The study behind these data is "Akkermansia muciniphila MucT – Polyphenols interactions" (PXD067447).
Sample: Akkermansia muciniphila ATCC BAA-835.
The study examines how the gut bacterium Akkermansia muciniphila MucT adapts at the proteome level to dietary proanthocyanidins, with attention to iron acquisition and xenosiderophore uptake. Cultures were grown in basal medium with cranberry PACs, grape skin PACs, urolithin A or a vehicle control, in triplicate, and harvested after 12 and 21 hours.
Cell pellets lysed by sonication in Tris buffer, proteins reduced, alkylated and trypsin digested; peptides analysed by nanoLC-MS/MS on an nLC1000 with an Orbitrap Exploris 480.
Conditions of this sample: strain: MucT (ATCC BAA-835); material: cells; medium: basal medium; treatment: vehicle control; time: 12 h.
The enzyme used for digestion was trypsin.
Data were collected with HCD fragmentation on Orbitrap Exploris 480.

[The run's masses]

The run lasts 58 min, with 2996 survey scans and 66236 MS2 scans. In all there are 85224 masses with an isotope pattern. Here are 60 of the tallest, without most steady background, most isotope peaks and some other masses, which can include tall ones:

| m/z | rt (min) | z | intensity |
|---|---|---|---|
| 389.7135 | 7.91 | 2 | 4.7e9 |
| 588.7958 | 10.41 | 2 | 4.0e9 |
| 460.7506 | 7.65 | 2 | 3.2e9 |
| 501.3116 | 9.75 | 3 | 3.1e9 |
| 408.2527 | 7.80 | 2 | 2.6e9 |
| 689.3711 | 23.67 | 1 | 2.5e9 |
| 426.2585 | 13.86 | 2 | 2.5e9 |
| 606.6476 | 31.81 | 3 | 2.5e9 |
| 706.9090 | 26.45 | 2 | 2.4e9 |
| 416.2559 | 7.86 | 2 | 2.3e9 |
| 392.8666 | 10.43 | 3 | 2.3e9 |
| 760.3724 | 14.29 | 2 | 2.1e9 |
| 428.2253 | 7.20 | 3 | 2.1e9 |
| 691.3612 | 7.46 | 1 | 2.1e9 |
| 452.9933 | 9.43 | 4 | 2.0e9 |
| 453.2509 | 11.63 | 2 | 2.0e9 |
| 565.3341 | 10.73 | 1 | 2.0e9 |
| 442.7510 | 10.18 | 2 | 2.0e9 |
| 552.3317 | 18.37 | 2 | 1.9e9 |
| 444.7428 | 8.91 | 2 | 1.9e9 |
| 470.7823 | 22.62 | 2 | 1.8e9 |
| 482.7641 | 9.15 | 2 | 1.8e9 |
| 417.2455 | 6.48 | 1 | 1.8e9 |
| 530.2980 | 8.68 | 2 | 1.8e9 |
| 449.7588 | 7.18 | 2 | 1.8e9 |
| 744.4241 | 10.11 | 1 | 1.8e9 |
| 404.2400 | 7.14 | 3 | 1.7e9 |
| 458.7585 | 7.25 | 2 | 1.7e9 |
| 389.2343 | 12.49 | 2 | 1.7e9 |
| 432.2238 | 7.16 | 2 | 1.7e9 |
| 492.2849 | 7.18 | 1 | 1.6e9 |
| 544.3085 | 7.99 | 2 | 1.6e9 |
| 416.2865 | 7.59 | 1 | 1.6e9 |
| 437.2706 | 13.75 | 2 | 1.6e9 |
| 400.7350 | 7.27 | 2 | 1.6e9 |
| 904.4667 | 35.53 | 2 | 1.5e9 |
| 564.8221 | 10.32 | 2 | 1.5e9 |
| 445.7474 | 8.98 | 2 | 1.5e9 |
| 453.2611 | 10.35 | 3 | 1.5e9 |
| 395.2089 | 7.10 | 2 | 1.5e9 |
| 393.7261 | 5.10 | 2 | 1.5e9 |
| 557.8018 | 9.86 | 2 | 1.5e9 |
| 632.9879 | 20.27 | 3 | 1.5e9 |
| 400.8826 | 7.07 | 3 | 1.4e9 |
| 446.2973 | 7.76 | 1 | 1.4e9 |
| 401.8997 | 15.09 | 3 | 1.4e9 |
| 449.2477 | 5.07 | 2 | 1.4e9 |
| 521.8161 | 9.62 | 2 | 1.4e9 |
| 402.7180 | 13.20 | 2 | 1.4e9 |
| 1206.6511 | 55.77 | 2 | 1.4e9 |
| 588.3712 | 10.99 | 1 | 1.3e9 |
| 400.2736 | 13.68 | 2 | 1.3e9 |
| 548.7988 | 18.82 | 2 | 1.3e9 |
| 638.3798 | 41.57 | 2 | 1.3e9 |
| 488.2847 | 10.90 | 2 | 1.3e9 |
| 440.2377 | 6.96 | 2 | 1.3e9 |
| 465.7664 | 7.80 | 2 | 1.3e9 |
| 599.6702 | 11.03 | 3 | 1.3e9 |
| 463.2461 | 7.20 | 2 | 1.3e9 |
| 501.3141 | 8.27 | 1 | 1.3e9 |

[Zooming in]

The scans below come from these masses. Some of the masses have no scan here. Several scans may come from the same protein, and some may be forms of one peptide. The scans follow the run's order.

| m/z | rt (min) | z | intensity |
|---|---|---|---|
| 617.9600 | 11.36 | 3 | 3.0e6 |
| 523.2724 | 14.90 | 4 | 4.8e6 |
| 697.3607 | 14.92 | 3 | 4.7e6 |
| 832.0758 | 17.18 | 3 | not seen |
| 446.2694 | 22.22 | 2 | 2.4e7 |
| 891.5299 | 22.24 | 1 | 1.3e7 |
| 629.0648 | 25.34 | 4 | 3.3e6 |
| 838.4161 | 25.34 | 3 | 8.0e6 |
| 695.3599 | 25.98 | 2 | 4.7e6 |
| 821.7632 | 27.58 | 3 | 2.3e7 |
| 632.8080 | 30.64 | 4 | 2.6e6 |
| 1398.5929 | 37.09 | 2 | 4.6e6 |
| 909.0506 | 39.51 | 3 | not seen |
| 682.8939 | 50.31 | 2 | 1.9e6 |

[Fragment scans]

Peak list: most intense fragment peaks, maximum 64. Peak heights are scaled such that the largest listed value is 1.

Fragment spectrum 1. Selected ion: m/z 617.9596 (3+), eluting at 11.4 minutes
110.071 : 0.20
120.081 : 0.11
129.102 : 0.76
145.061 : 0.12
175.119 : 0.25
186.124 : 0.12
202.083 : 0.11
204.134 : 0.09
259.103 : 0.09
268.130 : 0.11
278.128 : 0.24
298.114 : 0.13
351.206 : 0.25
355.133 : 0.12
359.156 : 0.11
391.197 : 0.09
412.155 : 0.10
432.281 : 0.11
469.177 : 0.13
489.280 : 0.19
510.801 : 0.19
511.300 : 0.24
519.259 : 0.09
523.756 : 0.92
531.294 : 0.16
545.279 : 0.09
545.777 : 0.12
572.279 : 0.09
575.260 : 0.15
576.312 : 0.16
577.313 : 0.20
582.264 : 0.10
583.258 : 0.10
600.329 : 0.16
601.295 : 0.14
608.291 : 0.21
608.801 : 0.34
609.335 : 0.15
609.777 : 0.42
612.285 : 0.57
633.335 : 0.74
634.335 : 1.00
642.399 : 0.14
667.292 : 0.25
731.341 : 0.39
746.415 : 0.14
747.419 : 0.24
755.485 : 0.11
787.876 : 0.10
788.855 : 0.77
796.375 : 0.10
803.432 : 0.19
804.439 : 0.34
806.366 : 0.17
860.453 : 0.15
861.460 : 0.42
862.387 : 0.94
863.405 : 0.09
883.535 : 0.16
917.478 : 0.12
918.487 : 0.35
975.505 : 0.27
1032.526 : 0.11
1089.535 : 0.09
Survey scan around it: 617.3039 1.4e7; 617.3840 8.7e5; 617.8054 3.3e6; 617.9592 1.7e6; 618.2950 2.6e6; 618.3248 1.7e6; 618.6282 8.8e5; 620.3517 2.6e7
Labelled peaks: y15++ at 862.39 | y9++ at 523.76 | y14++ at 788.86 | p-NH3+++ at 612.29 | y11++ at 609.78 | y13++ at 731.34 | y12++ at 667.29 | y1 at 175.12 | y2 at 278.13 | b7 at 806.37 | y15+++ at 575.26 | b11-H2O++ at 601.30 | imm. F at 120.08 | int(DKD) at 359.16 | b14++ at 787.88 | b3 at 391.20
Interpretation: KFDKDGDGRLSPEECR (confidence 99%)
Source protein: Putative signal transduction protein with EFhand domain (Amuc_0274, B2UMR0)

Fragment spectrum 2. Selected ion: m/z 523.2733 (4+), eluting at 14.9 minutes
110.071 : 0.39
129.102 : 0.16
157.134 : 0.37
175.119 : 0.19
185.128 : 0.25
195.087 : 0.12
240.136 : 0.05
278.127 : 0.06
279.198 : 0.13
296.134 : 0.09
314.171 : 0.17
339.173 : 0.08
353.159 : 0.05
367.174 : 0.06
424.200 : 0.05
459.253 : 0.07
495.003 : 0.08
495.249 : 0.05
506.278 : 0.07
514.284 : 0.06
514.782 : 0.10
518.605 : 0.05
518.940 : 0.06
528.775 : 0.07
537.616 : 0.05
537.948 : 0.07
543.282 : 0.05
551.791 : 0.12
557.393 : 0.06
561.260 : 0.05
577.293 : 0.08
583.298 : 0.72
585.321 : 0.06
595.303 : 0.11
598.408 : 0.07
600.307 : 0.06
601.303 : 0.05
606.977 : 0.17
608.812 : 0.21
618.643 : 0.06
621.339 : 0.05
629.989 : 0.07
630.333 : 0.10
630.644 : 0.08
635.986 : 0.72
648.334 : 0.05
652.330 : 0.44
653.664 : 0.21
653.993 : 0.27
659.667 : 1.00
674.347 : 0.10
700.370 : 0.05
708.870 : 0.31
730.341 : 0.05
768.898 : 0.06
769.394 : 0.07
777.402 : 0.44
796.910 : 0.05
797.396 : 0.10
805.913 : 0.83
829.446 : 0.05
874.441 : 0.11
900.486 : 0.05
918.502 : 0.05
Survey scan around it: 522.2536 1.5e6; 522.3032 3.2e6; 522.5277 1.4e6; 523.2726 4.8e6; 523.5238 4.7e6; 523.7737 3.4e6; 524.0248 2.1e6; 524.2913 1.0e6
Labelled peaks: y18+++ at 659.67 | y14++ at 805.91 | y15+++ at 583.30 | y17+++ at 635.99 | y13++ at 777.40 | y11++ at 652.33 | imm. H at 110.07 | a2 at 157.13 | y12++ at 708.87 | b2 at 185.13 | y10++ at 608.81 | y1 at 175.12 | y16+++ at 606.98 | y4++ at 279.20 | int(HG) at 195.09 | y9++ at 551.79 | y14-NH3++ at 797.40 | int(SAH) at 296.13 | y18++++ at 495.00 | y14+++ iso1 at 537.95 | y7++ at 459.25 | int(SAH-H2O) at 278.13 | int(ASAH) at 367.17 | y4 at 557.39 | y10-NH3++ at 600.31 | y13+++ iso1 at 518.94 | y13+++ at 518.61 | int(SAHG) at 353.16 | y14-H2O++ at 796.91 | y9-NH3++ at 543.28 | y14+++ at 537.62
Interpretation: IASAHGHLSNGQAC[Propionamide]DLLRR (confidence 70%)
Source protein: Beta-lactamase domain protein (Amuc_0648, B2UPK8), if the peptide is right

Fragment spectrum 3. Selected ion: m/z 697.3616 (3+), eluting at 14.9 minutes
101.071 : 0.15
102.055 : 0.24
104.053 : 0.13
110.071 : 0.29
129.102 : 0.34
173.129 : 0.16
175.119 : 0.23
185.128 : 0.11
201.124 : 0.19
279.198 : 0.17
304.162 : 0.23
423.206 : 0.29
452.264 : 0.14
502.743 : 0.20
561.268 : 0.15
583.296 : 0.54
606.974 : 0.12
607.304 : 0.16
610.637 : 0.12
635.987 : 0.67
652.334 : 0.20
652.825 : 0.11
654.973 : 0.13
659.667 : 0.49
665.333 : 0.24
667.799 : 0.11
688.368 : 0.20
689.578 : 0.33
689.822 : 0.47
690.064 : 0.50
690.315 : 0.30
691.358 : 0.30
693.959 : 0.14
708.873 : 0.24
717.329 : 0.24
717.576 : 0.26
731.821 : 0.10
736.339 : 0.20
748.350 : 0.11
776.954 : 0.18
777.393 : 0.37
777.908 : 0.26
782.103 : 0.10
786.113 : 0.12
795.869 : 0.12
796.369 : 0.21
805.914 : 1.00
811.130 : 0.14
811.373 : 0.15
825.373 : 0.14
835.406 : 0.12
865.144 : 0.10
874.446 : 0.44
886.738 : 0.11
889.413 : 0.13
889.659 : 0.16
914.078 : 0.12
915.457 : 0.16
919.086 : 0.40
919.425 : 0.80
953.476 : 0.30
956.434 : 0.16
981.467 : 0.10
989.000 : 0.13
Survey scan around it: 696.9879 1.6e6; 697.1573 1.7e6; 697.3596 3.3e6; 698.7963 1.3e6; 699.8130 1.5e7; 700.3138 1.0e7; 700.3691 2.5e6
Labelled peaks: y14++ at 805.91 | y17+++ at 635.99 | y18+++ at 659.67 | b9 at 874.45 | y13++ at 777.39 | y17++ at 953.48 | p-H2O+++ at 691.36 | imm. H at 110.07 | y12++ at 708.87 | y1 at 175.12 | y11++ at 652.33 | y4++ at 279.20 | y16+++ iso1 at 607.30 | imm. Q at 101.07 | y18++ at 989.00 | y16+++ at 606.97 | b2 at 185.13
Interpretation: IASAHGHLSNGQAC[Propionamide]DLLRR (confidence 40%)
Source protein: Beta-lactamase domain protein (Amuc_0648, B2UPK8), if the peptide is right

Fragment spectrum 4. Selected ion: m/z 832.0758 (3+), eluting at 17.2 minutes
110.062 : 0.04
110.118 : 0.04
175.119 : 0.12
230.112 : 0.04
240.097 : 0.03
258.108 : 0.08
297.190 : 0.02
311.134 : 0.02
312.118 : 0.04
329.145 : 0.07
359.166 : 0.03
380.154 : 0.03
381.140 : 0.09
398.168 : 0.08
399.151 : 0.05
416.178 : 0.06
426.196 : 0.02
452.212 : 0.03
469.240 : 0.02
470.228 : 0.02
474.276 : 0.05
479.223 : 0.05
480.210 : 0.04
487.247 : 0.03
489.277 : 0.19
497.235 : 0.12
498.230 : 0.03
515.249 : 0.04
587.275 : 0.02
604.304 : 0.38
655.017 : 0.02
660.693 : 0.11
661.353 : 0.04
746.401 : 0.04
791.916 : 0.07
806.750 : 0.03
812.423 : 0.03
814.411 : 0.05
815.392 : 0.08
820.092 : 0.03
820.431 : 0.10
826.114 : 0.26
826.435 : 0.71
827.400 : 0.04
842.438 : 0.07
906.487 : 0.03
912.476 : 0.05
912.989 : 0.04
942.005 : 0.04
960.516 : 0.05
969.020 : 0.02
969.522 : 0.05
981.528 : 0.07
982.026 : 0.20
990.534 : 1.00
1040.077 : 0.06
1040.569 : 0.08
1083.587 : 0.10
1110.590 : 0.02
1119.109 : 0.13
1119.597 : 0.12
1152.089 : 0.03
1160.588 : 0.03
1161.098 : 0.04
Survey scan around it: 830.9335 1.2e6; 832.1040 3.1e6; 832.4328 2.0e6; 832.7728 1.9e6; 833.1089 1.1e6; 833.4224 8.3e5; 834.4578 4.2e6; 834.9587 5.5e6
Labelled peaks: no assignments
Interpretation: no confident match

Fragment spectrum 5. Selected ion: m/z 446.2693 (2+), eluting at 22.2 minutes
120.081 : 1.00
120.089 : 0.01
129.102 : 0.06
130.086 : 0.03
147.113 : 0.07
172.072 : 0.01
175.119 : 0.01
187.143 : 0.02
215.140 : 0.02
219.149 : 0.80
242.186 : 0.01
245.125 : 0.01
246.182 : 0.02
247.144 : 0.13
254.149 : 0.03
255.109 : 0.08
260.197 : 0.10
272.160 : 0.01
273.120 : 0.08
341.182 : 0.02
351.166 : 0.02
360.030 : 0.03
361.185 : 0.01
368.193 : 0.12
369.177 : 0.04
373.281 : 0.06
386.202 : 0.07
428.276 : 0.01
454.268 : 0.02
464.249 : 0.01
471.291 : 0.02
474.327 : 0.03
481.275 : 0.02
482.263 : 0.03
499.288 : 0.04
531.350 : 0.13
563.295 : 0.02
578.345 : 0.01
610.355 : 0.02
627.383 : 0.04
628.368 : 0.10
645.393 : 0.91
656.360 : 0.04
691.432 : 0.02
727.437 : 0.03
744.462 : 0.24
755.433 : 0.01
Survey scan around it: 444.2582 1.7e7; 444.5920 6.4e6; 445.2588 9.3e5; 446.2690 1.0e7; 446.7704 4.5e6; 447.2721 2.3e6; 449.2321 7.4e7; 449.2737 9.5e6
Labelled peaks: imm. F at 120.08 | y6 at 645.39 | a2 at 219.15 | y7 at 744.46 | b2 at 247.14 | y5 at 531.35 | y6-NH3 at 628.37 | y2 at 260.20 | int(NGT) at 273.12 | int(NGT-H2O) at 255.11 | y1 at 147.11 | int(NGTL) at 386.20 | y3 at 373.28 | y1-H2O at 129.10 | y6-H2O at 627.38 | y1-NH3 at 130.09 | y4 at 474.33 | y7-NH3 at 727.44 | int(GTL-H2O) at 254.15 | int(TL-CO) at 187.14 | int(TL) at 215.14 | int(GTL) at 272.16 | b3 at 361.19 | int(NG) at 172.07 | y2-H2O at 242.19
Interpretation: FVNGTLLK (confidence 99%)
Source protein: Uncharacterized protein (Amuc_1144, B2UR85)

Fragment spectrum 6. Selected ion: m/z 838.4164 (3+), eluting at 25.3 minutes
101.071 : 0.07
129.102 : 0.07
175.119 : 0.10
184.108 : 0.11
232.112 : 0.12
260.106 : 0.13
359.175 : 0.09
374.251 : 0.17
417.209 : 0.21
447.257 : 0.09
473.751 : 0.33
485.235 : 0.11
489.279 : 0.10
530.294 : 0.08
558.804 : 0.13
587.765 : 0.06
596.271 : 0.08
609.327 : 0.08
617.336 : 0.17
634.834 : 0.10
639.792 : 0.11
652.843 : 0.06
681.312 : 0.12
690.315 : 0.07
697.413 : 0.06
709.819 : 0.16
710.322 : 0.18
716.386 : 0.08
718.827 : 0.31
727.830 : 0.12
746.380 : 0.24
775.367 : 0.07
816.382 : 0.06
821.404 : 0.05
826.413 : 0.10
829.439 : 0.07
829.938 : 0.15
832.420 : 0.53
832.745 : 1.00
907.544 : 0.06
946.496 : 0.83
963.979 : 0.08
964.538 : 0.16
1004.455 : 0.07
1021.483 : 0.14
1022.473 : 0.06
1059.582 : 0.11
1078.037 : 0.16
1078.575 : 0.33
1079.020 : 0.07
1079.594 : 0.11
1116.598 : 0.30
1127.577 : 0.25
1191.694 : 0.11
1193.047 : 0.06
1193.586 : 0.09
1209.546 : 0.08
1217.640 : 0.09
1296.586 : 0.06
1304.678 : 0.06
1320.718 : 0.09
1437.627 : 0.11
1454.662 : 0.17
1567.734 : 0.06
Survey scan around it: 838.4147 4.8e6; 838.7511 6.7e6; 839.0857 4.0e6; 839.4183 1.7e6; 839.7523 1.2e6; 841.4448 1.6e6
Labelled peaks: p-NH3+++ at 832.75 | y8 at 946.50 | p-H2O+++ at 832.42 | y8++ at 473.75 | b13-H2O++ at 718.83 | y10 at 1116.60 | y20++ at 1127.58 | y6 at 746.38 | y7++ at 417.21 | y5 at 617.34 | b13 at 1454.66 | y3 at 374.25 | y19++ at 1078.04 | b8 at 1021.48 | y10++ at 558.80 | b2 at 260.11 | a2 at 232.11 | b13++ at 727.83 | y9 at 1059.58 | b13-NH3 at 1437.63 | b11-H2O++ at 639.79 | y1 at 175.12 | y4 at 489.28 | y11 at 1217.64 | b3 at 359.18 | b10 at 1209.55 | b10-H2O++ at 596.27 | y17++ at 963.98 | y11++ at 609.33 | y9++ at 530.29 | a1 at 101.07 | b14-H2O++ at 775.37 | b12-H2O++ at 690.32 | b8-NH3 at 1004.46 | y12 at 1304.68 | b14 at 1567.73 | b11 at 1296.59 | y7-NH3 at 816.38 | y12++ at 652.84
Interpretation: QMVLDRYDSTSTGILSEQDKAR (confidence 99%)
Source protein: Putative signal transduction protein with EFhand domain (Amuc_0274, B2UMR0)

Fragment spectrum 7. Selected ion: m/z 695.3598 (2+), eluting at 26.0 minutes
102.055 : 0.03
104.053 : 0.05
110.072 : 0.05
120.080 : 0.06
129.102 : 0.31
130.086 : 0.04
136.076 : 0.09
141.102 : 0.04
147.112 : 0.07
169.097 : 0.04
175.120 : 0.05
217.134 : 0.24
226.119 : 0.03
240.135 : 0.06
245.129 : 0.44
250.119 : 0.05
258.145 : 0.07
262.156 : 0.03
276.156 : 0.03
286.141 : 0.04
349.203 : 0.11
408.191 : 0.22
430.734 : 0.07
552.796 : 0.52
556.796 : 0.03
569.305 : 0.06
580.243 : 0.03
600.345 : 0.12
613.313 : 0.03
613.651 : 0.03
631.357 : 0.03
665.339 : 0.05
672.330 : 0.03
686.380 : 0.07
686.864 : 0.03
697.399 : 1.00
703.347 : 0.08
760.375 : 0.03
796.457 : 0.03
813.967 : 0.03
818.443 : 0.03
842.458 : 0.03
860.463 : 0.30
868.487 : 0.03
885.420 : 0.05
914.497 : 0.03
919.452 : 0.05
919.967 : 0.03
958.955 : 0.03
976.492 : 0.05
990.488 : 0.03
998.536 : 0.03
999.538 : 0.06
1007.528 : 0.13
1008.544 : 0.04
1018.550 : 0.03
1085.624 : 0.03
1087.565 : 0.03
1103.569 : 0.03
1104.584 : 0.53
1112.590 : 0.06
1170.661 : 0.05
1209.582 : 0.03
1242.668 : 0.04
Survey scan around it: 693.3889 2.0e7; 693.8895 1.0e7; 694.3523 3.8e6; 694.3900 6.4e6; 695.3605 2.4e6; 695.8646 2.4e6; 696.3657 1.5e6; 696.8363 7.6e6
Labelled peaks: y6 at 697.40 | y9 at 1104.58 | y9++ at 552.80 | int(PF) at 245.13 | y1-H2O at 129.10 | y7 at 860.46 | int(PF-CO) at 217.13 | int(PFY) at 408.19 | y8 at 1007.53 | y5 at 600.35 | y6++ at 349.20 | imm. Y at 136.08 | y1 at 147.11 | a3 at 258.15 | y7++ at 430.73 | imm. F at 120.08 | b3 at 286.14 | int(PA) at 169.10 | int(PA-CO) at 141.10 | y1-NH3 at 130.09 | y7-H2O at 842.46 | y9-NH3 at 1087.57 | imm. E at 102.06
Interpretation: DGIPFYPPAERK (confidence 95%)
Source protein: Putative signal transduction protein with EFhand domain (Amuc_0274, B2UMR0)

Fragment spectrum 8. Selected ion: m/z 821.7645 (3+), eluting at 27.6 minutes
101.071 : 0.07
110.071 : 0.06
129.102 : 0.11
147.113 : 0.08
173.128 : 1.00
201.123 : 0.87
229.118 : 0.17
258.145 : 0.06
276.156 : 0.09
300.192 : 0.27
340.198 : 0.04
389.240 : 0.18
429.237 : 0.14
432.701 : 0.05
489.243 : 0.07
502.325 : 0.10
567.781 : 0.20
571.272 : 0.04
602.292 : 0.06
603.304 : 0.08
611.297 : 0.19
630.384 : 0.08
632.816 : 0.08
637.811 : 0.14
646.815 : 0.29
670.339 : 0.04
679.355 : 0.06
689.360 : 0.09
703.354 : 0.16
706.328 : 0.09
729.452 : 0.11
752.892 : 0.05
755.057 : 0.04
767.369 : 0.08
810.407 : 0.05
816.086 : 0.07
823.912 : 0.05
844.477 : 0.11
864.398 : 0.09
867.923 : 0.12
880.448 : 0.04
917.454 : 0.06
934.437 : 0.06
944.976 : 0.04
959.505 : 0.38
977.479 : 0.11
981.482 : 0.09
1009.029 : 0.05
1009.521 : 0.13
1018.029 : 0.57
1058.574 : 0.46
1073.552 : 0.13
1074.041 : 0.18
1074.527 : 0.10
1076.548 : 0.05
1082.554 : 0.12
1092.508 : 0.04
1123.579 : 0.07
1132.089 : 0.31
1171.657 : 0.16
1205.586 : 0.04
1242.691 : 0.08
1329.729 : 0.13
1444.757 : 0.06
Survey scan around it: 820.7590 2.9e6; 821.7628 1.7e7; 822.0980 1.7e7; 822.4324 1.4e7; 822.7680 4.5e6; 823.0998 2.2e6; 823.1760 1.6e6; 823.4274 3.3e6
Labelled peaks: a2 at 173.13 | b2 at 201.12 | y18++ at 1018.03 | y9 at 1058.57 | y8 at 959.51 | y20++ at 1132.09 | b12++ at 646.82 | b3 at 300.19 | b10++ at 567.78 | b11++ at 611.30 | y19-NH3++ at 1074.04 | y3 at 389.24 | int(VE) at 229.12 | b13++ at 703.35 | y10 at 1171.66 | b12-H2O++ at 637.81 | b4 at 429.24 | y19-H2O++ at 1073.55 | y12 at 1329.73 | y18-NH3++ at 1009.52 | y19++ at 1082.55 | b16++ at 867.92 | y7 at 844.48 | y6 at 729.45 | y1-H2O at 129.10 | y4 at 502.33 | int(PNKNHD) at 706.33 | y2 at 276.16 | b18++ at 981.48 | y5 at 630.38 | y1 at 147.11 | y11 at 1242.69 | y20-NH3++ at 1123.58 | p-NH3+++ at 816.09 | imm. Q at 101.07 | imm. H at 110.07 | y2-H2O at 258.15 | b11-H2O++ at 602.29 | y13 at 1444.76 | b17++ at 917.45 | b14++ at 752.89 | b15++ at 810.41 | y18-H2O++ at 1009.03 | int(PNK) at 340.20 | y20+++ at 755.06
Interpretation: TVVEPNKNHDSAIVDDVQILEK (confidence 99%)
Source protein: Uncharacterized protein (Amuc_1144, B2UR85)

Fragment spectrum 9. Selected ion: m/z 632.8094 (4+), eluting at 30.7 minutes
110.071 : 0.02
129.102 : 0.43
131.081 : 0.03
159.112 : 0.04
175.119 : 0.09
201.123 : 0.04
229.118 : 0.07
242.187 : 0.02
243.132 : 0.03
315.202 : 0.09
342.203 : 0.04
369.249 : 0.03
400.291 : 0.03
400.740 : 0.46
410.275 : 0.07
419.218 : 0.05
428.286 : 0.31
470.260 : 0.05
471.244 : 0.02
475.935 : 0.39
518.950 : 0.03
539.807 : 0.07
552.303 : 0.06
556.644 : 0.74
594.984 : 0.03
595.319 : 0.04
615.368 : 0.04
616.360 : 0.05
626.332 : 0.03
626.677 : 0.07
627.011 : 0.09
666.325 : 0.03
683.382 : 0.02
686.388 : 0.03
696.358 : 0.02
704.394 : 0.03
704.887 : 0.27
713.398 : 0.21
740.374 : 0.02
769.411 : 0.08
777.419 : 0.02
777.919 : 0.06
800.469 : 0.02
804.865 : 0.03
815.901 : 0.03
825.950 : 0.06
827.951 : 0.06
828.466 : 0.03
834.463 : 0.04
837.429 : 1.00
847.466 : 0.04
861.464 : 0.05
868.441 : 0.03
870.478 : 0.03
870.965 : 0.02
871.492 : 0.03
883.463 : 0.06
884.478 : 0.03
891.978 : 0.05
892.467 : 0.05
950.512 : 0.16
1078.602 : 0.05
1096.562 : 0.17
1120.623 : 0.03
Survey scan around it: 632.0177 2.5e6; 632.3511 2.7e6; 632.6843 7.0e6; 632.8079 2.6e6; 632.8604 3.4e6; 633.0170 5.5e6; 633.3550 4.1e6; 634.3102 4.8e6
Labelled peaks: y1-H2O at 129.10 | y14++ at 815.90 | y11++ at 666.33 | a2 at 131.08 | imm. H at 110.07
Interpretation: SAGVEPDELDAILLTHEHADHMK (confidence 60%)
Source protein: Beta-lactamase domain protein (Amuc_0648, B2UPK8), if the peptide is right
Likely co-fragmented peptide: SVKIPFSMSLR/2 at m/z 632.86, with y1 at 175.12 | b3 at 315.20 | b4 at 428.29 | y6 at 740.37 | y7 at 837.43 | y8 at 950.51 | y9 at 1078.60

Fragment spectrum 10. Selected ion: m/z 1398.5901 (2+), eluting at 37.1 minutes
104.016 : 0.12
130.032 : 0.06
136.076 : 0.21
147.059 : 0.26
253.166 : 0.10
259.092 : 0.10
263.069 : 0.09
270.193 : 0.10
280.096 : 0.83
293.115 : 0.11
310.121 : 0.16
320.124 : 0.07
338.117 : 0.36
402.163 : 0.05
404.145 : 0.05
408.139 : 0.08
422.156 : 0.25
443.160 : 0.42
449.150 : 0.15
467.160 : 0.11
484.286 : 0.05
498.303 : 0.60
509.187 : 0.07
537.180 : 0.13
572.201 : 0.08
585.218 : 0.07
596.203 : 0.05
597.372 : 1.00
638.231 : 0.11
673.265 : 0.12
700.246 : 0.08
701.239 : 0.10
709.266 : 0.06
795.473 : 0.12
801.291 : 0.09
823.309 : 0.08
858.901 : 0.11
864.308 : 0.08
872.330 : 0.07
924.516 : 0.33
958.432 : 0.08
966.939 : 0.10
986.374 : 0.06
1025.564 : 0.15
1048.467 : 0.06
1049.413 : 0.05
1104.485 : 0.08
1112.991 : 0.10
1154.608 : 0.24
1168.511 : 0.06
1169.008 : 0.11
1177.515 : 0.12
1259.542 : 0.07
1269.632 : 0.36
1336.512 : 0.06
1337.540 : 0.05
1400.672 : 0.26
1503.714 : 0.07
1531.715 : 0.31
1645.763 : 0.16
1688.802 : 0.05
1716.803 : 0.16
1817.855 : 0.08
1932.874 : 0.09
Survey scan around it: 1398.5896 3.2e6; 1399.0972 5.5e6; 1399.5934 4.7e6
Labelled peaks: b5 at 597.37 | y2 at 280.10 | b4 at 498.30 | y3 at 443.16 | b11 at 1269.63 | int(YC[Propionamide]) at 338.12 | b8 at 924.52 | b13 at 1531.72 | b12 at 1400.67 | int(YEE) at 422.16 | b10 at 1154.61 | imm. Y at 136.08 | int(YC[Propionamide]-CO) at 310.12 | b14 at 1645.76 | b15 at 1716.80 | int(EYC[Propionamide]-H2O) at 449.15 | b9 at 1025.56 | int(DYEE) at 537.18 | b7 at 795.47 | int(PTETED) at 673.27 | b20++ at 1177.52 | b20-NH3++ at 1169.01 | int(YE) at 293.12 | int(EYC[Propionamide]) at 467.16 | b15++ at 858.90 | b17++ at 966.94 | int(EE) at 259.09 | b2 at 270.19 | y5 at 701.24 | b19++ at 1112.99 | b2-NH3 at 253.17 | b17 at 1932.87 | y4 at 572.20 | b17-NH3++ at 958.43 | b16 at 1817.86 | b19-NH3++ at 1104.49 | int(DYE) at 408.14 | y6 at 864.31 | a13 at 1503.71 | int(TDYE) at 509.19 | int(YEEY) at 585.22 | b18++ at 1048.47 | b20-H2O++ at 1168.51 | int(RLDV) at 484.29 | int(YEE-H2O) at 404.15 | int(EEYC[Propionamide]) at 596.20 | a15 at 1688.80 | int(NATD) at 402.16
Interpretation: IRLDVPTETEDMMNATDYEEYC[Propionamide]S (confidence 75%)
Source protein: Glycine cleavage system H protein (gcvH, B2UNH3), if the peptide is right

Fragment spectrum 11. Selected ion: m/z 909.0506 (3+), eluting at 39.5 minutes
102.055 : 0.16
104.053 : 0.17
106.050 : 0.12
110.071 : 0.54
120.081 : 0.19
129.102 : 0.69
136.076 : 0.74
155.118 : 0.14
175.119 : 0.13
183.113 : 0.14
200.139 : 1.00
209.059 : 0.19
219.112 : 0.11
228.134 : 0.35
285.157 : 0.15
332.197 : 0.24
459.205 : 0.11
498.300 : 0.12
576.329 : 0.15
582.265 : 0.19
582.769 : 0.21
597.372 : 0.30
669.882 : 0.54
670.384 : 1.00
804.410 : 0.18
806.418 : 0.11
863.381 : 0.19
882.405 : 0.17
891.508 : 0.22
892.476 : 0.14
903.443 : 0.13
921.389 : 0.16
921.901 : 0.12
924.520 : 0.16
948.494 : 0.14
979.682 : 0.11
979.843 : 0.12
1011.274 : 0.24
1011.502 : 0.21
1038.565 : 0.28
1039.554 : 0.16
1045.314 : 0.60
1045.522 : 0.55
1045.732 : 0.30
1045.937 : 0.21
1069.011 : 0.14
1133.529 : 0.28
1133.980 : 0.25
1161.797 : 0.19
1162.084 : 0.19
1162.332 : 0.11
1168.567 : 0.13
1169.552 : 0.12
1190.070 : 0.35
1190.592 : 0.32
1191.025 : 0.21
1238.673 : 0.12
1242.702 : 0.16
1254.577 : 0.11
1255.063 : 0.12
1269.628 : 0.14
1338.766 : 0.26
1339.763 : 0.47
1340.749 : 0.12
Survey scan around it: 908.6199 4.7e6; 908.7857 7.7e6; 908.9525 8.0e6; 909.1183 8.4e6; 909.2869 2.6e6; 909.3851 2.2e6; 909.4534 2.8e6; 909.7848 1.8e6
Labelled peaks: imm. Y at 136.08 | b5 at 597.37 | y2 at 209.06 | imm. M at 104.05 | b8 at 924.52 | imm. E at 102.06 | b11 at 1269.63 | b4 at 498.30 | y1 at 106.05
Interpretation: IRLDVPTETEDMMNATDYEEYCS (confidence 90%)
Source protein: Glycine cleavage system H protein (gcvH, B2UNH3)

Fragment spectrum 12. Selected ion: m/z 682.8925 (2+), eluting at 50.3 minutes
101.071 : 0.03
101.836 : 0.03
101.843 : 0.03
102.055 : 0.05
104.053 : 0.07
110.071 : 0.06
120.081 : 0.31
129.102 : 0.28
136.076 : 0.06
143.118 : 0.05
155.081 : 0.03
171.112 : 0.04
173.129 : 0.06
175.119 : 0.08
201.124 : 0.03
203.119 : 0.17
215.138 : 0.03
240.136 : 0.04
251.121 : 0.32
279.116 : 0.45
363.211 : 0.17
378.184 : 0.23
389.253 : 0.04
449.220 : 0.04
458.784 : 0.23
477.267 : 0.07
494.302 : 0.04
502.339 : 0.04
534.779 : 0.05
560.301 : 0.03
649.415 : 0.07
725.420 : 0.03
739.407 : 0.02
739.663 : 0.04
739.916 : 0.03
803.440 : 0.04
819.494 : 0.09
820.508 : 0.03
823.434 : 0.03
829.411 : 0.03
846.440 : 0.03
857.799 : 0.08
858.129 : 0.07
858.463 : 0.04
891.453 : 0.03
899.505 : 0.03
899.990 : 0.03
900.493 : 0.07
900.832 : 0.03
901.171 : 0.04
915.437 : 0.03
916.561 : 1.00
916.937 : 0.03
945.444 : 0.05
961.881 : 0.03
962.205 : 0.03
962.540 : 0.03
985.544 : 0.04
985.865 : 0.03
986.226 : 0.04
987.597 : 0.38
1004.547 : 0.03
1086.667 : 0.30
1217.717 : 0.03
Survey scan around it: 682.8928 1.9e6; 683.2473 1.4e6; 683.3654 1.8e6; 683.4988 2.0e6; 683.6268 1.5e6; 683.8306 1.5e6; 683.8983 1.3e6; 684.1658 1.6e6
Labelled peaks: y8 at 916.56 | b2 at 279.12 | y9 at 987.60 | a2 at 251.12 | imm. F at 120.08 | y10 at 1086.67 | b3 at 378.18 | y8++ at 458.78 | y1 at 175.12 | imm. M at 104.05 | int(VA-CO) at 143.12 | y9++ at 494.30 | y3 at 389.25 | y4 at 502.34 | int(VA) at 171.11 | b4 at 449.22 | y11 at 1217.72 | int(PG) at 155.08 | int(LT) at 215.14
Interpretation: FMVAPGLFLLTR (confidence 99%)
Source protein: Putative signal transduction protein with EFhand domain (Amuc_0274, B2UMR0)

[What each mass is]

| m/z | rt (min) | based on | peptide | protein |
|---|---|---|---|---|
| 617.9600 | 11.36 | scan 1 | KFDKDGDGRLSPEECR | Putative signal transduction protein with EFhand domain (B2UMR0) |
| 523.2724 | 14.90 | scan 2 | IASAHGHLSNGQAC[Propionamide]DLLRR (uncertain) | Beta-lactamase domain protein (B2UPK8), if the peptide is right |
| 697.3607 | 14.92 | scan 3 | IASAHGHLSNGQAC[Propionamide]DLLRR (only a guess) | Beta-lactamase domain protein (B2UPK8), if the peptide is right |
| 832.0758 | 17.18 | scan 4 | unassigned | - |
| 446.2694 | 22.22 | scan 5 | FVNGTLLK | Uncharacterized protein (B2UR85) |
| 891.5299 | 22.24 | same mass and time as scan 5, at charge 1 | FVNGTLLK | Uncharacterized protein (B2UR85) |
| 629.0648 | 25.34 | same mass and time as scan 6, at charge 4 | QMVLDRYDSTSTGILSEQDKAR | Putative signal transduction protein with EFhand domain (B2UMR0) |
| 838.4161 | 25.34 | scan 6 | QMVLDRYDSTSTGILSEQDKAR | Putative signal transduction protein with EFhand domain (B2UMR0) |
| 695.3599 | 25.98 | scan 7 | DGIPFYPPAERK | Putative signal transduction protein with EFhand domain (B2UMR0) |
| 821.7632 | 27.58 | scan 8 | TVVEPNKNHDSAIVDDVQILEK | Uncharacterized protein (B2UR85) |
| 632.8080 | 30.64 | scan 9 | SAGVEPDELDAILLTHEHADHMK (uncertain) | Beta-lactamase domain protein (B2UPK8), if the peptide is right |
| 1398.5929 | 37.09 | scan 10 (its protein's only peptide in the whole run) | IRLDVPTETEDMMNATDYEEYC[Propionamide]S (uncertain) | gcvH, if the peptide is right (rests on one peptide) |
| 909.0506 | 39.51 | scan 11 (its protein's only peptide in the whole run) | IRLDVPTETEDMMNATDYEEYCS | gcvH (rests on one peptide) |
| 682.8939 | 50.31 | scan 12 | FMVAPGLFLLTR | Putative signal transduction protein with EFhand domain (B2UMR0) |

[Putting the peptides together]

- Scans 1, 6, 7 and 12: 4 peptides of Putative signal transduction protein with EFhand domain (Amuc_0274, B2UMR0). These scans cover residues 50-71, 90-105, 128-139 and 166-177 of its 283 residues.
- Scans 5 and 8: 2 peptides of Uncharacterized protein (Amuc_1144, B2UR85). These scans cover residues 23-44 and 132-139 of its 192 residues.